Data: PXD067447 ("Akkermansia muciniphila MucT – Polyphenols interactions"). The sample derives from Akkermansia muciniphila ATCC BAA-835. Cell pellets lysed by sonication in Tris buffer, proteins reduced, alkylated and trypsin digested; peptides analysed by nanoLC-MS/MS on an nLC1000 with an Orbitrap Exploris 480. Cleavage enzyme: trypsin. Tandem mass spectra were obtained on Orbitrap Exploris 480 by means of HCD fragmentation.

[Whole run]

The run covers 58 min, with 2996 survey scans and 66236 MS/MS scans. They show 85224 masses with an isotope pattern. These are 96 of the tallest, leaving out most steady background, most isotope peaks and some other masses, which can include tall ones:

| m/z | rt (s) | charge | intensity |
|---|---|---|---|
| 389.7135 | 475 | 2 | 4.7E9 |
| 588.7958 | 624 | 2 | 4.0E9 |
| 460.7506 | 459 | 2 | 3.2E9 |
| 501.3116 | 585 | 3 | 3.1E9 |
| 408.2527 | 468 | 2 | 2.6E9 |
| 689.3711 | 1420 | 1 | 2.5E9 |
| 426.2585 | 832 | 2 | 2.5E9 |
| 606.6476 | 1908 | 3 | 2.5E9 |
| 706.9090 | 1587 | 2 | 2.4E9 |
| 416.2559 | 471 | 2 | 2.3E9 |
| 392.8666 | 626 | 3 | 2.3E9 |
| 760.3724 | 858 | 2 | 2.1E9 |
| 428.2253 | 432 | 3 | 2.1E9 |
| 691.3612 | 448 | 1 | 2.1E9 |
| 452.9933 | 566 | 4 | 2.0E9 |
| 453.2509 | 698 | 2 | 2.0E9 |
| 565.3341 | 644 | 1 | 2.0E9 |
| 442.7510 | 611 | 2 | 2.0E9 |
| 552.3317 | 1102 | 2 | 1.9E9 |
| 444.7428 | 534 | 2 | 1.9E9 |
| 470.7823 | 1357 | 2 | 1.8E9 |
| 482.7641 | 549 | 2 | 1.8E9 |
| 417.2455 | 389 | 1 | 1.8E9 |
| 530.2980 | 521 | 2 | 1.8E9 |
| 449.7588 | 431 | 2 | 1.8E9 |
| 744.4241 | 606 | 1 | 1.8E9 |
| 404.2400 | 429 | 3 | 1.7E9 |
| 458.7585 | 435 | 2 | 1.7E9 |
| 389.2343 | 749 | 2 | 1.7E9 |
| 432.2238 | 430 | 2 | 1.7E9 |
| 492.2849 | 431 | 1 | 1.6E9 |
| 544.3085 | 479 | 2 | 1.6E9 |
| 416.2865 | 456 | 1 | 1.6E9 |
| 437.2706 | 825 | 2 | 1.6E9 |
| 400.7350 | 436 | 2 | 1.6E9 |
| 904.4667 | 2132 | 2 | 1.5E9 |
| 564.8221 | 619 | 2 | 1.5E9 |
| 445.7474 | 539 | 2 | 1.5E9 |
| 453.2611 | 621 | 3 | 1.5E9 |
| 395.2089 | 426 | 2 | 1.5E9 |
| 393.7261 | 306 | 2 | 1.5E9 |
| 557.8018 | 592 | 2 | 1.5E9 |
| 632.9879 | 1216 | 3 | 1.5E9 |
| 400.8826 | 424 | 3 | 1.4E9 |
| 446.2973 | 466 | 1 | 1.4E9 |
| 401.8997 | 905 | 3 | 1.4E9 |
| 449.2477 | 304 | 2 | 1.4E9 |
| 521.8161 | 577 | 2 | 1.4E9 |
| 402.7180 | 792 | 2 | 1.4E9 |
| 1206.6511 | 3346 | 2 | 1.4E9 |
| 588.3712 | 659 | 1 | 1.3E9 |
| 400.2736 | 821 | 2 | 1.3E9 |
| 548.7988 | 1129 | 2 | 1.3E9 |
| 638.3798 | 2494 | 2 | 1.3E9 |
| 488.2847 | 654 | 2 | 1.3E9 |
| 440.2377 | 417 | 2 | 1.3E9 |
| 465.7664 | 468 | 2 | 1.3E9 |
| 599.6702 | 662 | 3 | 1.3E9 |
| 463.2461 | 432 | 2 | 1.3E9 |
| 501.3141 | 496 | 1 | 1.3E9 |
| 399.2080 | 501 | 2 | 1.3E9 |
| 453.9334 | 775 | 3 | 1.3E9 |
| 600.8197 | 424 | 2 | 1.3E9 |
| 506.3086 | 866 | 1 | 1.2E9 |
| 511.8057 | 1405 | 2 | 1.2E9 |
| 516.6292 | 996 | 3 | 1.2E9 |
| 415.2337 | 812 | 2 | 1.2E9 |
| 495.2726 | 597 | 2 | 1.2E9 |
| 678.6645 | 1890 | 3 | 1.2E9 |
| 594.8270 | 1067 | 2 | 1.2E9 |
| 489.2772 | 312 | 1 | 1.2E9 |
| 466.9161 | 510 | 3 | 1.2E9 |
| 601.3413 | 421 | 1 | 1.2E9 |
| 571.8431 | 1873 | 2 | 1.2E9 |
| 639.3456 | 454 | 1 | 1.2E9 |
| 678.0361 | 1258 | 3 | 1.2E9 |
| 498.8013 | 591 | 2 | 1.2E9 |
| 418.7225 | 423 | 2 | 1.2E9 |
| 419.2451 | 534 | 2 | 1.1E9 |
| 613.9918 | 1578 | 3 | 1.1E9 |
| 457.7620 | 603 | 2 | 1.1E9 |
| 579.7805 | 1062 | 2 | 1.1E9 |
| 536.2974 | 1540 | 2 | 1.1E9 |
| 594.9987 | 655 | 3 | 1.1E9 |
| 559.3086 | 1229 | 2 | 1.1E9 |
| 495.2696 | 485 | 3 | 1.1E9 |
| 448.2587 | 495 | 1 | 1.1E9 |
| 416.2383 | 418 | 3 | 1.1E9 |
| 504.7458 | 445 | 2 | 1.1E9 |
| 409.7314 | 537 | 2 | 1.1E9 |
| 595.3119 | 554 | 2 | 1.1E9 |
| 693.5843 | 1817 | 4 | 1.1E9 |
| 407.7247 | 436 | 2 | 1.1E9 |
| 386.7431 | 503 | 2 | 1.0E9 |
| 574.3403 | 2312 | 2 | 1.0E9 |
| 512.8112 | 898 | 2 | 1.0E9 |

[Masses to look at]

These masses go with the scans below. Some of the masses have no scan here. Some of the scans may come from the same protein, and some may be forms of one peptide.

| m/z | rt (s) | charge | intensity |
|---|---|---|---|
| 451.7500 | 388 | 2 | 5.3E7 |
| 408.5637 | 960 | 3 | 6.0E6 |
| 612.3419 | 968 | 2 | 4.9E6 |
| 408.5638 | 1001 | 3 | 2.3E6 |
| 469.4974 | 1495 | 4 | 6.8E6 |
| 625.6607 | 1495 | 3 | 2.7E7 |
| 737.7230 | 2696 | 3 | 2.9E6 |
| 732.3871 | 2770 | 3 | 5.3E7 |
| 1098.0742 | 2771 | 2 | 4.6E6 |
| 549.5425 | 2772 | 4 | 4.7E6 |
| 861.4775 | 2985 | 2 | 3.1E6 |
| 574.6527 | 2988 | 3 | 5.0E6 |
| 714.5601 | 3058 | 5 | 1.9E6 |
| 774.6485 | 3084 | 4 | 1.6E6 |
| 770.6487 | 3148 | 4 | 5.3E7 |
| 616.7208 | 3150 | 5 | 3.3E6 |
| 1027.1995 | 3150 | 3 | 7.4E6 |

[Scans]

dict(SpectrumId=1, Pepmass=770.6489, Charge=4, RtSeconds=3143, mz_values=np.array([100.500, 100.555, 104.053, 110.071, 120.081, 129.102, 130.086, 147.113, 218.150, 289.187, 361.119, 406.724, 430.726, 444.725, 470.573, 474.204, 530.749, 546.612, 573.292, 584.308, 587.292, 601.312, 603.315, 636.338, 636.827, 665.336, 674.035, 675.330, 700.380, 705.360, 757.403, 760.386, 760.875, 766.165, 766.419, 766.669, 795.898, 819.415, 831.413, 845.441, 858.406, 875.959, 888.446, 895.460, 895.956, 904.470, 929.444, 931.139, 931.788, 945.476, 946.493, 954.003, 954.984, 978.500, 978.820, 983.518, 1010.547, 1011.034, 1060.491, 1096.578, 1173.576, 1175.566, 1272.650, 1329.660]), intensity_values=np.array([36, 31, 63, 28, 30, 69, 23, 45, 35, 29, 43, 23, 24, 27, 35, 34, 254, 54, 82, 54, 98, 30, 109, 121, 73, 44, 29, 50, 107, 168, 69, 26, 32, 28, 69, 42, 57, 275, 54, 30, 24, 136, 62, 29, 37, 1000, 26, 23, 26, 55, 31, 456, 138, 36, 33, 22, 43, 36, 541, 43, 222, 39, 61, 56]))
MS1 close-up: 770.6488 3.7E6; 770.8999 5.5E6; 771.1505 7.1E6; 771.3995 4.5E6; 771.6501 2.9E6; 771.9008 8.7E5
Proposed peptide: MADRILGMGDIVGLVEHAAARIDEEQAAK, probability 99%
Protein: Signal recognition particle protein (ffh, B2UPS9)
Annotation:
104.053,imm M
110.071,imm H
129.102,y1-H2O
130.086,y1-NH3
147.113,y1
218.150,y2
289.187,y3
361.119,internal GMGD
444.725,b8 2+
470.573,y13 3+
530.749,b10 2+
546.612,y15 3+
584.308,y16 3+
587.292,b5
601.312,y11 2+
603.315,b17 3+
636.338,y18 3+
636.827,b12 2+
665.336,b13 2+
674.035,y19 3+
675.330,y6
700.380,b6
705.360,y13 2+
757.403,b7
760.875,y14-H2O 2+
819.415,y15 2+
845.441,b24 3+
875.959,y16 2+
888.446,b8
895.460,b17-H2O 2+
895.956,b17-NH3 2+
904.470,b17 2+
931.139,b26 3+
945.476,b9
954.003,y18 2+
978.500,b28 3+
983.518,y28 3+
1010.547,y19 2+
1060.491,b10
1096.578,y21 2+
1173.576,b11
1272.650,b12
1329.660,b13

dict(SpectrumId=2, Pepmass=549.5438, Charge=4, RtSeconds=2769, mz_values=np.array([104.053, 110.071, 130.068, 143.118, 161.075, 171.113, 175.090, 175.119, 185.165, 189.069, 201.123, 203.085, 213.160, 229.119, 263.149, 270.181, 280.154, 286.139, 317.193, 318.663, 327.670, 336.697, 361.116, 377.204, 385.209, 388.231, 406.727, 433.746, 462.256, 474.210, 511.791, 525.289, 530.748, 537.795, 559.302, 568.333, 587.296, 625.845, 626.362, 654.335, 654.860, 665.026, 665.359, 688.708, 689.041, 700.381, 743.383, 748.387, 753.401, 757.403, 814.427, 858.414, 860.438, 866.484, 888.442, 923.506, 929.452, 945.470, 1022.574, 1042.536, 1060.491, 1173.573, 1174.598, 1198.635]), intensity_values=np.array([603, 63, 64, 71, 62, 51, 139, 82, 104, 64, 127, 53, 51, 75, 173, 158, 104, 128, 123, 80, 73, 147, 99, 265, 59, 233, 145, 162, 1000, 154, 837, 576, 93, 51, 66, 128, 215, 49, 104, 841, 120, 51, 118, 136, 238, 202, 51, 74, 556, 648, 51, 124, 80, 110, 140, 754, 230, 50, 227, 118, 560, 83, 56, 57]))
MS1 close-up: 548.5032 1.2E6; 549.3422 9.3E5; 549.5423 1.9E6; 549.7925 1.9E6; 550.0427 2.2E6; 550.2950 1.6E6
Compared with scan 1, the neutral mass is about 884.42 Da lighter. Shared peaks include scan 1's b5, b6, b7, b8, b9, b10, b10 2+ and b11. Shifted by that mass, divided by the ion's charge: scan 1's y13 2+ to 263.149 (y5 2+ here), y15 2+ to 377.204 (y7 2+ here), y16 2+ to 433.746 (y8 2+ here), y18 2+ to 511.791 (y10 2+ here), y19 2+ to 568.333 (y11 2+ here).
Proposed peptide: MADRILGMGDIVGLVEHAAAR, probability 99%
Protein: Signal recognition particle protein (ffh, B2UPS9)
Annotation:
104.053,imm M
110.071,imm H
143.118,internal LG-CO
161.075,internal GM-CO
171.113,internal LG
175.090,a2
175.119,y1
185.165,internal IV-CO
189.069,internal GM
201.123,internal DI-CO
203.085,b2
213.160,internal IV
229.119,internal DI
263.149,y5 2+
270.181,internal IVG
286.139,internal GDI
317.193,y3
318.663,y6-H2O 2+
327.670,y6 2+
361.116,internal GMGD
377.204,y7 2+
385.209,internal GDIV
388.231,y4
433.746,y8 2+
462.256,y9 2+
474.210,b4
511.791,y10 2+
525.289,y5
530.748,b10 2+
559.302,a5
568.333,y11 2+
587.296,b5
625.845,y12 2+
654.335,y6
665.026,y19 3+
665.359,y19 3+ 13C
688.708,y20 3+
689.041,y20 3+ 13C
700.381,b6
748.387,y15 2+
753.401,y7
757.403,b7
866.484,y8
888.442,b8
923.506,y9
945.470,b9
1022.574,y10
1060.491,b10
1173.573,b11

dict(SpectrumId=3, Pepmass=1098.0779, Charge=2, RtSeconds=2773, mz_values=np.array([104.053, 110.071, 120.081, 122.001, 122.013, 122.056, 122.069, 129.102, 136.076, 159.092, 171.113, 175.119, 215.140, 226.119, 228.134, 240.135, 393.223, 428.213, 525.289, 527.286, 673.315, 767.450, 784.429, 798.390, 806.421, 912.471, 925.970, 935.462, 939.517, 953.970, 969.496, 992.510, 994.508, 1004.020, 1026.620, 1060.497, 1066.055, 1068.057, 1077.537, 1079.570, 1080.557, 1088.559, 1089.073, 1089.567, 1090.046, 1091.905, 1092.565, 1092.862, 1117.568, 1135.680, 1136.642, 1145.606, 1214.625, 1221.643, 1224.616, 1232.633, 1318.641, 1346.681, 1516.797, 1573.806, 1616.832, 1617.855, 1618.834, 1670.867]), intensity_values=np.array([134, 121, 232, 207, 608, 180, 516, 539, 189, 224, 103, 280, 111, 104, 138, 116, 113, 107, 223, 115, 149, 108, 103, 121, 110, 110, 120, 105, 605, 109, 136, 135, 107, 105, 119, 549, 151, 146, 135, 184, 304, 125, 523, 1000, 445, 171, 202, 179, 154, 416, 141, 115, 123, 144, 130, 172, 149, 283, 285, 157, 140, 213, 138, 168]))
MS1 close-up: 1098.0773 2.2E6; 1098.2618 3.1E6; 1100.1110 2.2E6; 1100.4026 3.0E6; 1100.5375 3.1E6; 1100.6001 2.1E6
Same neutral mass as scan 2, in a different charge state and at about the same time. Recurring here: that scan's b10, y1 and y5.
Proposed peptide: MADRILGMGDIVGLVEHAAAR, probability 60%
Protein: Signal recognition particle protein (ffh, B2UPS9), if the peptide is right
Annotation:
104.053,imm M
110.071,imm H
175.119,y1
525.289,y5
939.517,y18 2+
1060.497,b10
1089.073,precursor-H2O 2+
1089.567,precursor-NH3 2+
1135.680,y11
1670.867,b16

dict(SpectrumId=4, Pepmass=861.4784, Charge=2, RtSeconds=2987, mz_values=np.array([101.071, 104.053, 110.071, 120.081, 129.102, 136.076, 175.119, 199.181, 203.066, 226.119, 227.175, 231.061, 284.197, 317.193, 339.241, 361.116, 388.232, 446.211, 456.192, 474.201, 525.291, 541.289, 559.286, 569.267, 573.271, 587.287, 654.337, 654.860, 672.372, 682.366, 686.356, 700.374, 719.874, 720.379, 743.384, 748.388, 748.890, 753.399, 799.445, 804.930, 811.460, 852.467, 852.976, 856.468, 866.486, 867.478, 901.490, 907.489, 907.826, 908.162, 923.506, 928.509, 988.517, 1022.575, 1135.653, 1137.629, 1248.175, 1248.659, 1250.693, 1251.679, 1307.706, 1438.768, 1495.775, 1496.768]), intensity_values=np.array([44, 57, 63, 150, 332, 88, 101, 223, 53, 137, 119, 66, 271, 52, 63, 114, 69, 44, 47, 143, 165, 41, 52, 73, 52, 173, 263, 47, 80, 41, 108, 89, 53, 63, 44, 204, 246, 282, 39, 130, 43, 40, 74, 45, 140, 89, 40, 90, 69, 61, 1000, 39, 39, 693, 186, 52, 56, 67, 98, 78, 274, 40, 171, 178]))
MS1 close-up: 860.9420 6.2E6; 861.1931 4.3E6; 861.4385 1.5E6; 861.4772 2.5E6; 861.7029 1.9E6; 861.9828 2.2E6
Against scan 2, this peptide measures about 473.20 Da lighter. Shared peaks include scan 2's y4, y5, y6, y7, y8, y9, y10 and y15 2+. Moved by the same mass: scan 2's b6 to 227.175 (b2 here), b7 to 284.197 (b3 here), b10 to 587.287 (b6 here), b11 to 700.374 (b7 here).
Proposed peptide: ILGMGDIVGLVEHAAAR, probability 90%
Protein: Signal recognition particle protein (ffh, B2UPS9)
Annotation:
104.053,imm M
110.071,imm H
175.119,y1
199.181,a2
227.175,b2
284.197,b3
317.193,y3
361.116,internal GMGD
388.232,y4
525.291,y5
587.287,b6
654.337,y6
672.372,a7
682.366,b7-H2O
700.374,b7
719.874,y14 2+
720.379,y14 2+ 13C
748.388,y15 2+
748.890,y15 2+ 13C
753.399,y7
799.445,b8
804.930,y16 2+
852.467,precursor-H2O 2+
852.976,precursor-H2O 2+ 13C
856.468,b9
866.486,y8
923.506,y9
1022.575,y10
1135.653,y11
1250.693,y12
1307.706,y13
1495.775,y15
1496.768,y15 13C

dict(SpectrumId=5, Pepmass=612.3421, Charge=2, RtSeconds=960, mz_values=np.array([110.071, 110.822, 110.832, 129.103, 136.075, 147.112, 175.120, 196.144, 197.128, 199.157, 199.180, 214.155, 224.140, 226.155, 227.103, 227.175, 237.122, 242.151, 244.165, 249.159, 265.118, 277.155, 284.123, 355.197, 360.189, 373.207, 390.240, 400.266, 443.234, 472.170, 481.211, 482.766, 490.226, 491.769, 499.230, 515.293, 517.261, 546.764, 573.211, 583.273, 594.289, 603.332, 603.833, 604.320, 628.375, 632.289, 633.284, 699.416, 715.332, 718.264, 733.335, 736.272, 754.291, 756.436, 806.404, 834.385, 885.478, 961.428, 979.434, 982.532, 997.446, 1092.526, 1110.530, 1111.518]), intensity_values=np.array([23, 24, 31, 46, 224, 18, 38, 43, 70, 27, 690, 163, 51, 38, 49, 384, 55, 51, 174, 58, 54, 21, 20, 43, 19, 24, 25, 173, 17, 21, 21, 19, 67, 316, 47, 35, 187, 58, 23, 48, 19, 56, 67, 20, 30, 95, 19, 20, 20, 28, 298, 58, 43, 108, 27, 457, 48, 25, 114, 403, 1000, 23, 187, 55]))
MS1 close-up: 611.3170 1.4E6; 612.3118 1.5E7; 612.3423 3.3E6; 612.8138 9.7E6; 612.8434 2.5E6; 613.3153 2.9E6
Proposed peptide: QLPEGALDPKR, probability 99%
Protein: Signal recognition particle protein (ffh, B2UPS9)
Annotation:
175.120,y1
214.155,a2
224.140,b2-H2O
242.151,b2
284.123,internal PEG
400.266,y3
482.766,y9-H2O 2+
491.769,y9 2+
515.293,y4
583.273,internal PEGALD
603.332,precursor-H2O 2+
603.833,precursor-NH3 2+
628.375,y5
699.416,y6
756.436,y7
806.404,b8-H2O
885.478,y8
982.532,y9
Apparently also in the isolation window: ILYTTDGSEPK/2 at m/z 612.31, with y1 147.112, b2 227.175, y2 244.165, y3 373.207, b3 390.240, y5 517.261, y6 632.289, y7 733.335, y8 834.385, y9 997.446, y10 1110.530

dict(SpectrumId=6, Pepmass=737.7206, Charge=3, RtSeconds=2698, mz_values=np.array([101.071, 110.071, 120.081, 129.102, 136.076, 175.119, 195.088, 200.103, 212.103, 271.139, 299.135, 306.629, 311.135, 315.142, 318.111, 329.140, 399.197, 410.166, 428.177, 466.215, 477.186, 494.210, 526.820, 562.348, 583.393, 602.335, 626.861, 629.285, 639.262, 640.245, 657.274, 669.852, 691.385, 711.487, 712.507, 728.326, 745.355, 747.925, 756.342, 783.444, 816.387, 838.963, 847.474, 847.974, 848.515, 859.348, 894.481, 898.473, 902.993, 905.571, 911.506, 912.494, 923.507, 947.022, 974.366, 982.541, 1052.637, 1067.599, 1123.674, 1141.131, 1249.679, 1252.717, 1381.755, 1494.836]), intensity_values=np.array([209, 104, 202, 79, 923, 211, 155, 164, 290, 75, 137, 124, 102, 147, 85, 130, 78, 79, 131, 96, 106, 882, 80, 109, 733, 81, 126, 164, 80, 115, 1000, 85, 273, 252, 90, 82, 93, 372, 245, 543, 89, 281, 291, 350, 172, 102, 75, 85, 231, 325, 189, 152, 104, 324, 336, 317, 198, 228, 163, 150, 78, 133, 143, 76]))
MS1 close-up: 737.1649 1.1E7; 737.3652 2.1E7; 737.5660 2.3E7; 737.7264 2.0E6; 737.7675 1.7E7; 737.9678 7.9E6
Proposed peptide: MADRILGM[+15.9949]GDIVGLVEHAAAR, probability 50%; alternatively M[+15.9949]ADRILGMGDIVGLVEHAAAR, probability 10%
Same sequence; the site is what is uncertain.
Protein: Signal recognition particle protein (ffh, B2UPS9), if the peptide is right
Annotation under the best match:
110.071,imm H
175.119,y1
318.111,b3
923.507,y9
Apparently also in the isolation window: GHGGNAYVCDPNSEFGLAAQQALEEAFGHKPVLVR/5 at m/z 737.17, with b2 195.088, b6 494.210, y5 583.393, b7 657.274, y6 711.487, b8 756.342, b9 859.348, y8 905.571, y9 1052.637, y10 1123.674, y11 1252.717, y12 1381.755, y13 1494.836

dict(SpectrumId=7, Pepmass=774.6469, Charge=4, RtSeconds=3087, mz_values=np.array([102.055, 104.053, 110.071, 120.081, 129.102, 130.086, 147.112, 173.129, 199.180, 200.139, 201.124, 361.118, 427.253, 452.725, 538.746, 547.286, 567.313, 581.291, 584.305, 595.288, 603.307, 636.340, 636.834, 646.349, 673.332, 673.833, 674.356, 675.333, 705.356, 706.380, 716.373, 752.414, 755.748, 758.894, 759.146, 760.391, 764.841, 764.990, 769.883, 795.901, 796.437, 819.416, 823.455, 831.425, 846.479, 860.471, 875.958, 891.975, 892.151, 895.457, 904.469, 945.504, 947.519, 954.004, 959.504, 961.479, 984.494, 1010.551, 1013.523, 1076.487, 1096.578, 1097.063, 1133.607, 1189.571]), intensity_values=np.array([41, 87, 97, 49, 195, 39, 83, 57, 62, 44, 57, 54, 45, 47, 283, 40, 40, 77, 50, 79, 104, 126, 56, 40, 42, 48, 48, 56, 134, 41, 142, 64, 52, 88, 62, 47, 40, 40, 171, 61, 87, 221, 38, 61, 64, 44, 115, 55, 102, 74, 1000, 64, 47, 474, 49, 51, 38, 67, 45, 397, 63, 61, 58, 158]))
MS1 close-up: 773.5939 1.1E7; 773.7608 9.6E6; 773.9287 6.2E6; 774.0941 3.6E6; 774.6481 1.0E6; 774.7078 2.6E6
Against scan 1, this peptide measures about 15.99 Da heavier. Shared peaks include that scan's y13 2+, y15 2+, y16 2+, y16 3+, y18 2+, y18 3+, y19 2+ and y21 2+. Moved by the same mass, divided by the ion's charge: scan 1's b6 to 716.373, b8 2+ to 452.725, b9 to 961.479, b10 to 1076.487, b10 2+ to 538.746.
Proposed peptide: M[+15.9949]ADRILGMGDIVGLVEHAAARIDEEQAAK, probability 95%
Protein: Signal recognition particle protein (ffh, B2UPS9)
Annotation:
102.055,imm E
104.053,imm M
110.071,imm H
129.102,y1-H2O
130.086,y1-NH3
147.112,y1
200.139,y2-H2O
201.124,y2-NH3
361.118,internal GMGD
452.725,b8 2+
538.746,b10 2+
584.305,y16 3+
595.288,b11 2+
603.307,y17 3+
636.340,y18 3+
636.834,y12 2+
673.332,b13 2+
673.833,b13 2+ 13C
675.333,y6
705.356,y13 2+
716.373,b6
769.883,y14 2+
819.416,y15 2+
875.958,y16 2+
895.457,y17-H2O 2+
904.469,y17 2+
945.504,y18-NH3 2+
954.004,y18 2+
961.479,b9
1010.551,y19 2+
1076.487,b10
1096.578,y21 2+
1097.063,b21 2+
1189.571,b11

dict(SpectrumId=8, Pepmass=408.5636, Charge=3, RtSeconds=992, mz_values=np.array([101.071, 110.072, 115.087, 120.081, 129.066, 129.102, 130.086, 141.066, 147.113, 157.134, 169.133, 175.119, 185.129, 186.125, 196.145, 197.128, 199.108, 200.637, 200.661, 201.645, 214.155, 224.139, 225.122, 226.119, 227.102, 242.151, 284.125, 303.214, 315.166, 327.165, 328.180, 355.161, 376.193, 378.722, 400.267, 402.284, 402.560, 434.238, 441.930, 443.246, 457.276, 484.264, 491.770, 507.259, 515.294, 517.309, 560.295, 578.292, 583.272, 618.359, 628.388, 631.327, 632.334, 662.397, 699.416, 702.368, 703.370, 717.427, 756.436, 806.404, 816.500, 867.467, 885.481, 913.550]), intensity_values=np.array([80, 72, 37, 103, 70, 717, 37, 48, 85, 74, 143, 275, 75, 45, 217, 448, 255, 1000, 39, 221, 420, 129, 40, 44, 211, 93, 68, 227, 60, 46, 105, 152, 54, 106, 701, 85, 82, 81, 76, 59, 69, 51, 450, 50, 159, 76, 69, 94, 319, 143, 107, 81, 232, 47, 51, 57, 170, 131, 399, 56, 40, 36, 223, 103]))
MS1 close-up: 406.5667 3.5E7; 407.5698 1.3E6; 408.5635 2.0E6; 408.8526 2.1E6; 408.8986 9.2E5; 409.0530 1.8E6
Same neutral mass as scan 5, at another charge. The peaks in common include that scan's b2, y1, y3, y4, y6, y7, y8 and y9 2+.
Proposed peptide: QLPEGALDPKR, probability 99%
Protein: Signal recognition particle protein (ffh, B2UPS9)
Annotation:
101.071,a1
129.066,internal GA
157.134,internal AL-CO
175.119,y1
185.129,internal AL
199.108,internal PE-CO
200.637,y3 2+
214.155,a2
224.139,b2-H2O
225.122,b2-NH3
227.102,internal PE
242.151,b2
284.125,internal PEG
303.214,y2
328.180,y9 3+
355.161,internal PEGA
378.722,y7 2+
400.267,y3
402.560,precursor-H2O 3+
434.238,y8-H2O 2+
443.246,y8 2+
491.770,y9 2+
507.259,b5-H2O
515.294,y4
578.292,b6-H2O
583.272,internal PEGALD
699.416,y6
756.436,y7
806.404,b8-H2O
867.467,y8-H2O
885.481,y8

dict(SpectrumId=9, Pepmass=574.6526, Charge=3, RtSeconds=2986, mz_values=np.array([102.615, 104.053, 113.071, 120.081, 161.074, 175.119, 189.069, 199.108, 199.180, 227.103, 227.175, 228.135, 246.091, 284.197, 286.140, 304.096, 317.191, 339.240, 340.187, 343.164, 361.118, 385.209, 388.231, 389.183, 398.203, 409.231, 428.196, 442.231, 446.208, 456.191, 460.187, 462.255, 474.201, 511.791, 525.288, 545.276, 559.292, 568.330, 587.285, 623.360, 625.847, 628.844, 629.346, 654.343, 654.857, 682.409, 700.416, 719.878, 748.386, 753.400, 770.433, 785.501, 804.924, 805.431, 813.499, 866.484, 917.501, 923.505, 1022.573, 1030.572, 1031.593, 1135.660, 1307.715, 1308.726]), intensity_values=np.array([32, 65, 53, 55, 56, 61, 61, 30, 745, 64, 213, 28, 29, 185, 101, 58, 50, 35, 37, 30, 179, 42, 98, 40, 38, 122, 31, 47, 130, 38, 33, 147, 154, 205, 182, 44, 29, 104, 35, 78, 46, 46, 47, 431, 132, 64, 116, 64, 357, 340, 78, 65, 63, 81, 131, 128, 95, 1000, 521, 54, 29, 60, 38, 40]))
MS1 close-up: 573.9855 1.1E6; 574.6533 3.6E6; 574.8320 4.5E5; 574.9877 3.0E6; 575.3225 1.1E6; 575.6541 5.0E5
The same neutral mass as scan 4, at another charge and at about the same time. Shared peaks include that scan's y8, y9, y10, y11, y13, y14 2+, y15 2+ and y16 2+.
Proposed peptide: ILGMGDIVGLVEHAAAR, probability 99%
Protein: Signal recognition particle protein (ffh, B2UPS9)
Annotation:
104.053,imm M
161.074,internal GM-CO
175.119,y1
189.069,internal GM
199.180,a2
227.175,b2
246.091,internal GMG
284.197,b3
286.140,internal GDI
304.096,internal MGD
317.191,y3
361.118,internal GMGD
385.209,internal GDIV
388.231,y4
462.255,y9 2+
511.791,y10 2+
525.288,y5
559.292,a6
568.330,y11 2+
587.285,b6
625.847,y12 2+
719.878,y14 2+
748.386,y15 2+
753.400,y7
804.924,y16 2+
805.431,y16 2+ 13C
866.484,y8
923.505,y9
1022.573,y10
1135.660,y11
1307.715,y13
1308.726,y13 13C
Apparently also in the isolation window: LRPVFSIINPELFFTLPHR/4 at m/z 574.83, with y3 409.231, y5 623.360, b6 700.416, y6 770.433, b7 813.499, y7 917.501

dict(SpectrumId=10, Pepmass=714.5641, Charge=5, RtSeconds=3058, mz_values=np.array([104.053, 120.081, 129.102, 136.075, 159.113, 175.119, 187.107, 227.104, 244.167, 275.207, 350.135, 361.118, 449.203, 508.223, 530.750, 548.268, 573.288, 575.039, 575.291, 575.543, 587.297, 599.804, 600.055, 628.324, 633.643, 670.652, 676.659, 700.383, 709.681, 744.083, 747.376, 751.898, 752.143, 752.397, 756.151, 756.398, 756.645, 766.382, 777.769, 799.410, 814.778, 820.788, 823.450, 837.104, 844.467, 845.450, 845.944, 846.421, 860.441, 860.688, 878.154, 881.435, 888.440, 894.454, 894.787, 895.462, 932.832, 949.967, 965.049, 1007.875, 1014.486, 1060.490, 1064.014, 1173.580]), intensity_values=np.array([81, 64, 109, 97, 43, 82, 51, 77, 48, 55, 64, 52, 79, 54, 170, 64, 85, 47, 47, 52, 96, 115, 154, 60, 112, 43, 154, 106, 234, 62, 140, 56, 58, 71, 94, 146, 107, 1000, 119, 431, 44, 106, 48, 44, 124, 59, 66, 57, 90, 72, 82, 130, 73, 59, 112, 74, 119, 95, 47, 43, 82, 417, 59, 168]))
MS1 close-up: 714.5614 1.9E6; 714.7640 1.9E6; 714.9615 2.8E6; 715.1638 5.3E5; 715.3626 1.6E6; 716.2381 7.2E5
Against scan 1, this peptide measures about 489.22 Da heavier. Recurring here: scan 1's b5, b6, b8, b10, b10 2+ and b11. Moved by the same mass, divided by the ion's charge: that scan's y13 2+ to 949.967 (y17 2+ here), y13 3+ to 633.643 (y17 3+ here), y15 2+ to 1064.014 (y19 2+ here), y15 3+ to 709.681 (y19 3+ here), y16 3+ to 747.376 (y20 3+ here).
Proposed peptide: MADRILGMGDIVGLVEHAAARIDEEQAAKSMDR, probability 90%
Protein: Signal recognition particle protein (ffh, B2UPS9)
Annotation:
104.053,imm M
175.119,y1
361.118,internal GMGD
508.223,y4
530.750,b10 2+
587.297,b5
633.643,y17 3+
676.659,y18 3+
700.383,b6
709.681,y19 3+
747.376,y20 3+
766.382,y21 3+
799.410,y22 3+
837.104,y23 3+
881.435,y16 2+
888.440,b8
894.454,y25 3+
894.787,y25 3+ 13C
895.462,b17-H2O 2+
949.967,y17 2+
1014.486,y18 2+
1060.490,b10
1064.014,y19 2+
1173.580,b11

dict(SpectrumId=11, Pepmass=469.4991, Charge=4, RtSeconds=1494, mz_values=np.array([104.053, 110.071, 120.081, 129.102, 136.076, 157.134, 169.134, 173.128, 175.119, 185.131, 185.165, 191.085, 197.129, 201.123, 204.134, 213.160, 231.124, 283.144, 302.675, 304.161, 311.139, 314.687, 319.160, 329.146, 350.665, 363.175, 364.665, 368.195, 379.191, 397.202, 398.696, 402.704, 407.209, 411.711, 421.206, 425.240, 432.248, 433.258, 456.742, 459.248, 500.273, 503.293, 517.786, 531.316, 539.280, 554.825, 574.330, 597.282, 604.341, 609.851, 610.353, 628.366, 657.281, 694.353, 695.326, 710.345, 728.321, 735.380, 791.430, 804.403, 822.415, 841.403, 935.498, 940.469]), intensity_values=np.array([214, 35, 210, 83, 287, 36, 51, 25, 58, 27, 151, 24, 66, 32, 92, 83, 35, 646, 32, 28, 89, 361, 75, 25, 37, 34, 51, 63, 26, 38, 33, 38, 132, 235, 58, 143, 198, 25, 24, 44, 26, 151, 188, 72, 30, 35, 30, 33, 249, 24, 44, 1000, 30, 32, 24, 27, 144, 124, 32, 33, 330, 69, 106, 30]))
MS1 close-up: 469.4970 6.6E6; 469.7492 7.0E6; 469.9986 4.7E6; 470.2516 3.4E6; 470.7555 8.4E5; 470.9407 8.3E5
Proposed peptide: MKHMEAIVLSMTAKER, probability 99%
Protein: Signal recognition particle protein (ffh, B2UPS9)
Annotation:
104.053,imm M
110.071,imm H
175.119,y1
302.675,y5 2+
304.161,y2
329.146,b5 2+
364.665,b6 2+
368.195,y6 2+
379.191,b3-H2O
397.202,b3
402.704,y7-H2O 2+
411.711,y7 2+
421.206,b7 2+
459.248,y8-H2O 2+
503.293,y4
517.786,y9 2+
539.280,y14 3+
574.330,y10 2+
604.341,y5
609.851,y11 2+
657.281,b5
728.321,b6
735.380,y6
804.403,y7-H2O
822.415,y7
841.403,b7
935.498,y8
940.469,b8

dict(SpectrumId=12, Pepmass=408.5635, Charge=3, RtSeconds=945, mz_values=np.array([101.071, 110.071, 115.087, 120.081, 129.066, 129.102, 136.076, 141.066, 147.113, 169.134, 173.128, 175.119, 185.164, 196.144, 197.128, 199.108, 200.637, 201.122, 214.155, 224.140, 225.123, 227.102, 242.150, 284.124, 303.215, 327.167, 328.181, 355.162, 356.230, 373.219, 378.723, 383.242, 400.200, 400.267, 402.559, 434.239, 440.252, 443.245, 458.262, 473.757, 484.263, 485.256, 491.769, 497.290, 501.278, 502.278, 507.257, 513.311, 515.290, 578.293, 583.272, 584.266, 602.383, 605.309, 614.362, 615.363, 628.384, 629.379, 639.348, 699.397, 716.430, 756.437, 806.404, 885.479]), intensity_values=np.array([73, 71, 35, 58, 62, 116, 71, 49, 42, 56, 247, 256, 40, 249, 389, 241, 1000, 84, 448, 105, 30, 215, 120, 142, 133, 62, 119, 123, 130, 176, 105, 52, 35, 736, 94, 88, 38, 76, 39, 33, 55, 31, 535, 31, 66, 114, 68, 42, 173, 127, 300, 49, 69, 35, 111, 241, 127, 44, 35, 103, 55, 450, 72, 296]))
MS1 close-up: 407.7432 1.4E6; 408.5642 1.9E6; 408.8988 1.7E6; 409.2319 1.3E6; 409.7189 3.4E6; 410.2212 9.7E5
The same precursor as scan 8. The peaks in common include scan 8's y3 2+, y4, y7, y7 2+, y8, y8 2+, y9 2+ and y9 3+.
Proposed peptide: QLPEGALDPKR, probability 99%
Protein: Signal recognition particle protein (ffh, B2UPS9)
Annotation:
101.071,a1
129.066,internal GA
175.119,y1
199.108,internal PE-CO
200.637,y3 2+
214.155,a2
224.140,b2-H2O
225.123,b2-NH3
227.102,internal PE
242.150,b2
284.124,internal PEG
303.215,y2
328.181,y9 3+
355.162,internal PEGA
378.723,y7 2+
383.242,y3-NH3
400.267,y3
402.559,precursor-H2O 3+
434.239,y8-H2O 2+
443.245,y8 2+
491.769,y9 2+
507.257,b5-H2O
515.290,y4
578.293,b6-H2O
583.272,internal PEGALD
628.384,y5
756.437,y7
806.404,b8-H2O
885.479,y8

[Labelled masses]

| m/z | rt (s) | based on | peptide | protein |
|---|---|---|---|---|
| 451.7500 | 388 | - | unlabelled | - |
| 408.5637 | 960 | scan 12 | QLPEGALDPKR | ffh |
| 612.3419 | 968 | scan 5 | QLPEGALDPKR | ffh |
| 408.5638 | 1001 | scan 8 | QLPEGALDPKR | ffh |
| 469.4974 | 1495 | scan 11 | MKHMEAIVLSMTAKER | ffh |
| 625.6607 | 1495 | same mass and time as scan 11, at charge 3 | MKHMEAIVLSMTAKER | ffh |
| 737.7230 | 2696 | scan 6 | MADRILGM[+15.9949]GDIVGLVEHAAAR (uncertain) | ffh, if the peptide is right |
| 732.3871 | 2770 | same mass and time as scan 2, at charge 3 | MADRILGMGDIVGLVEHAAAR | ffh |
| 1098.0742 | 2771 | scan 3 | MADRILGMGDIVGLVEHAAAR (uncertain) | ffh, if the peptide is right |
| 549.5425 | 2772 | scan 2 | MADRILGMGDIVGLVEHAAAR | ffh |
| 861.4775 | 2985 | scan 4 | ILGMGDIVGLVEHAAAR | ffh |
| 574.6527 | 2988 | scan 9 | ILGMGDIVGLVEHAAAR | ffh |
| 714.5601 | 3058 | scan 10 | MADRILGMGDIVGLVEHAAARIDEEQAAKSMDR | ffh |
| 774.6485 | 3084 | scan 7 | M[+15.9949]ADRILGMGDIVGLVEHAAARIDEEQAAK | ffh |
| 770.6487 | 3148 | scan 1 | MADRILGMGDIVGLVEHAAARIDEEQAAK | ffh |
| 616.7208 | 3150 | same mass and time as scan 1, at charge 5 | MADRILGMGDIVGLVEHAAARIDEEQAAK | ffh |
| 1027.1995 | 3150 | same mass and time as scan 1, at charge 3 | MADRILGMGDIVGLVEHAAARIDEEQAAK | ffh |

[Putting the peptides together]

- Scans 1, 2, 4, 5, 7, 8, 9, 10, 11 and 12: 6 peptides of Signal recognition particle protein (ffh, B2UPS9). These scans cover residues 288-320 and 360-386 of its 479 residues. Scans 3 and 6 may belong here too.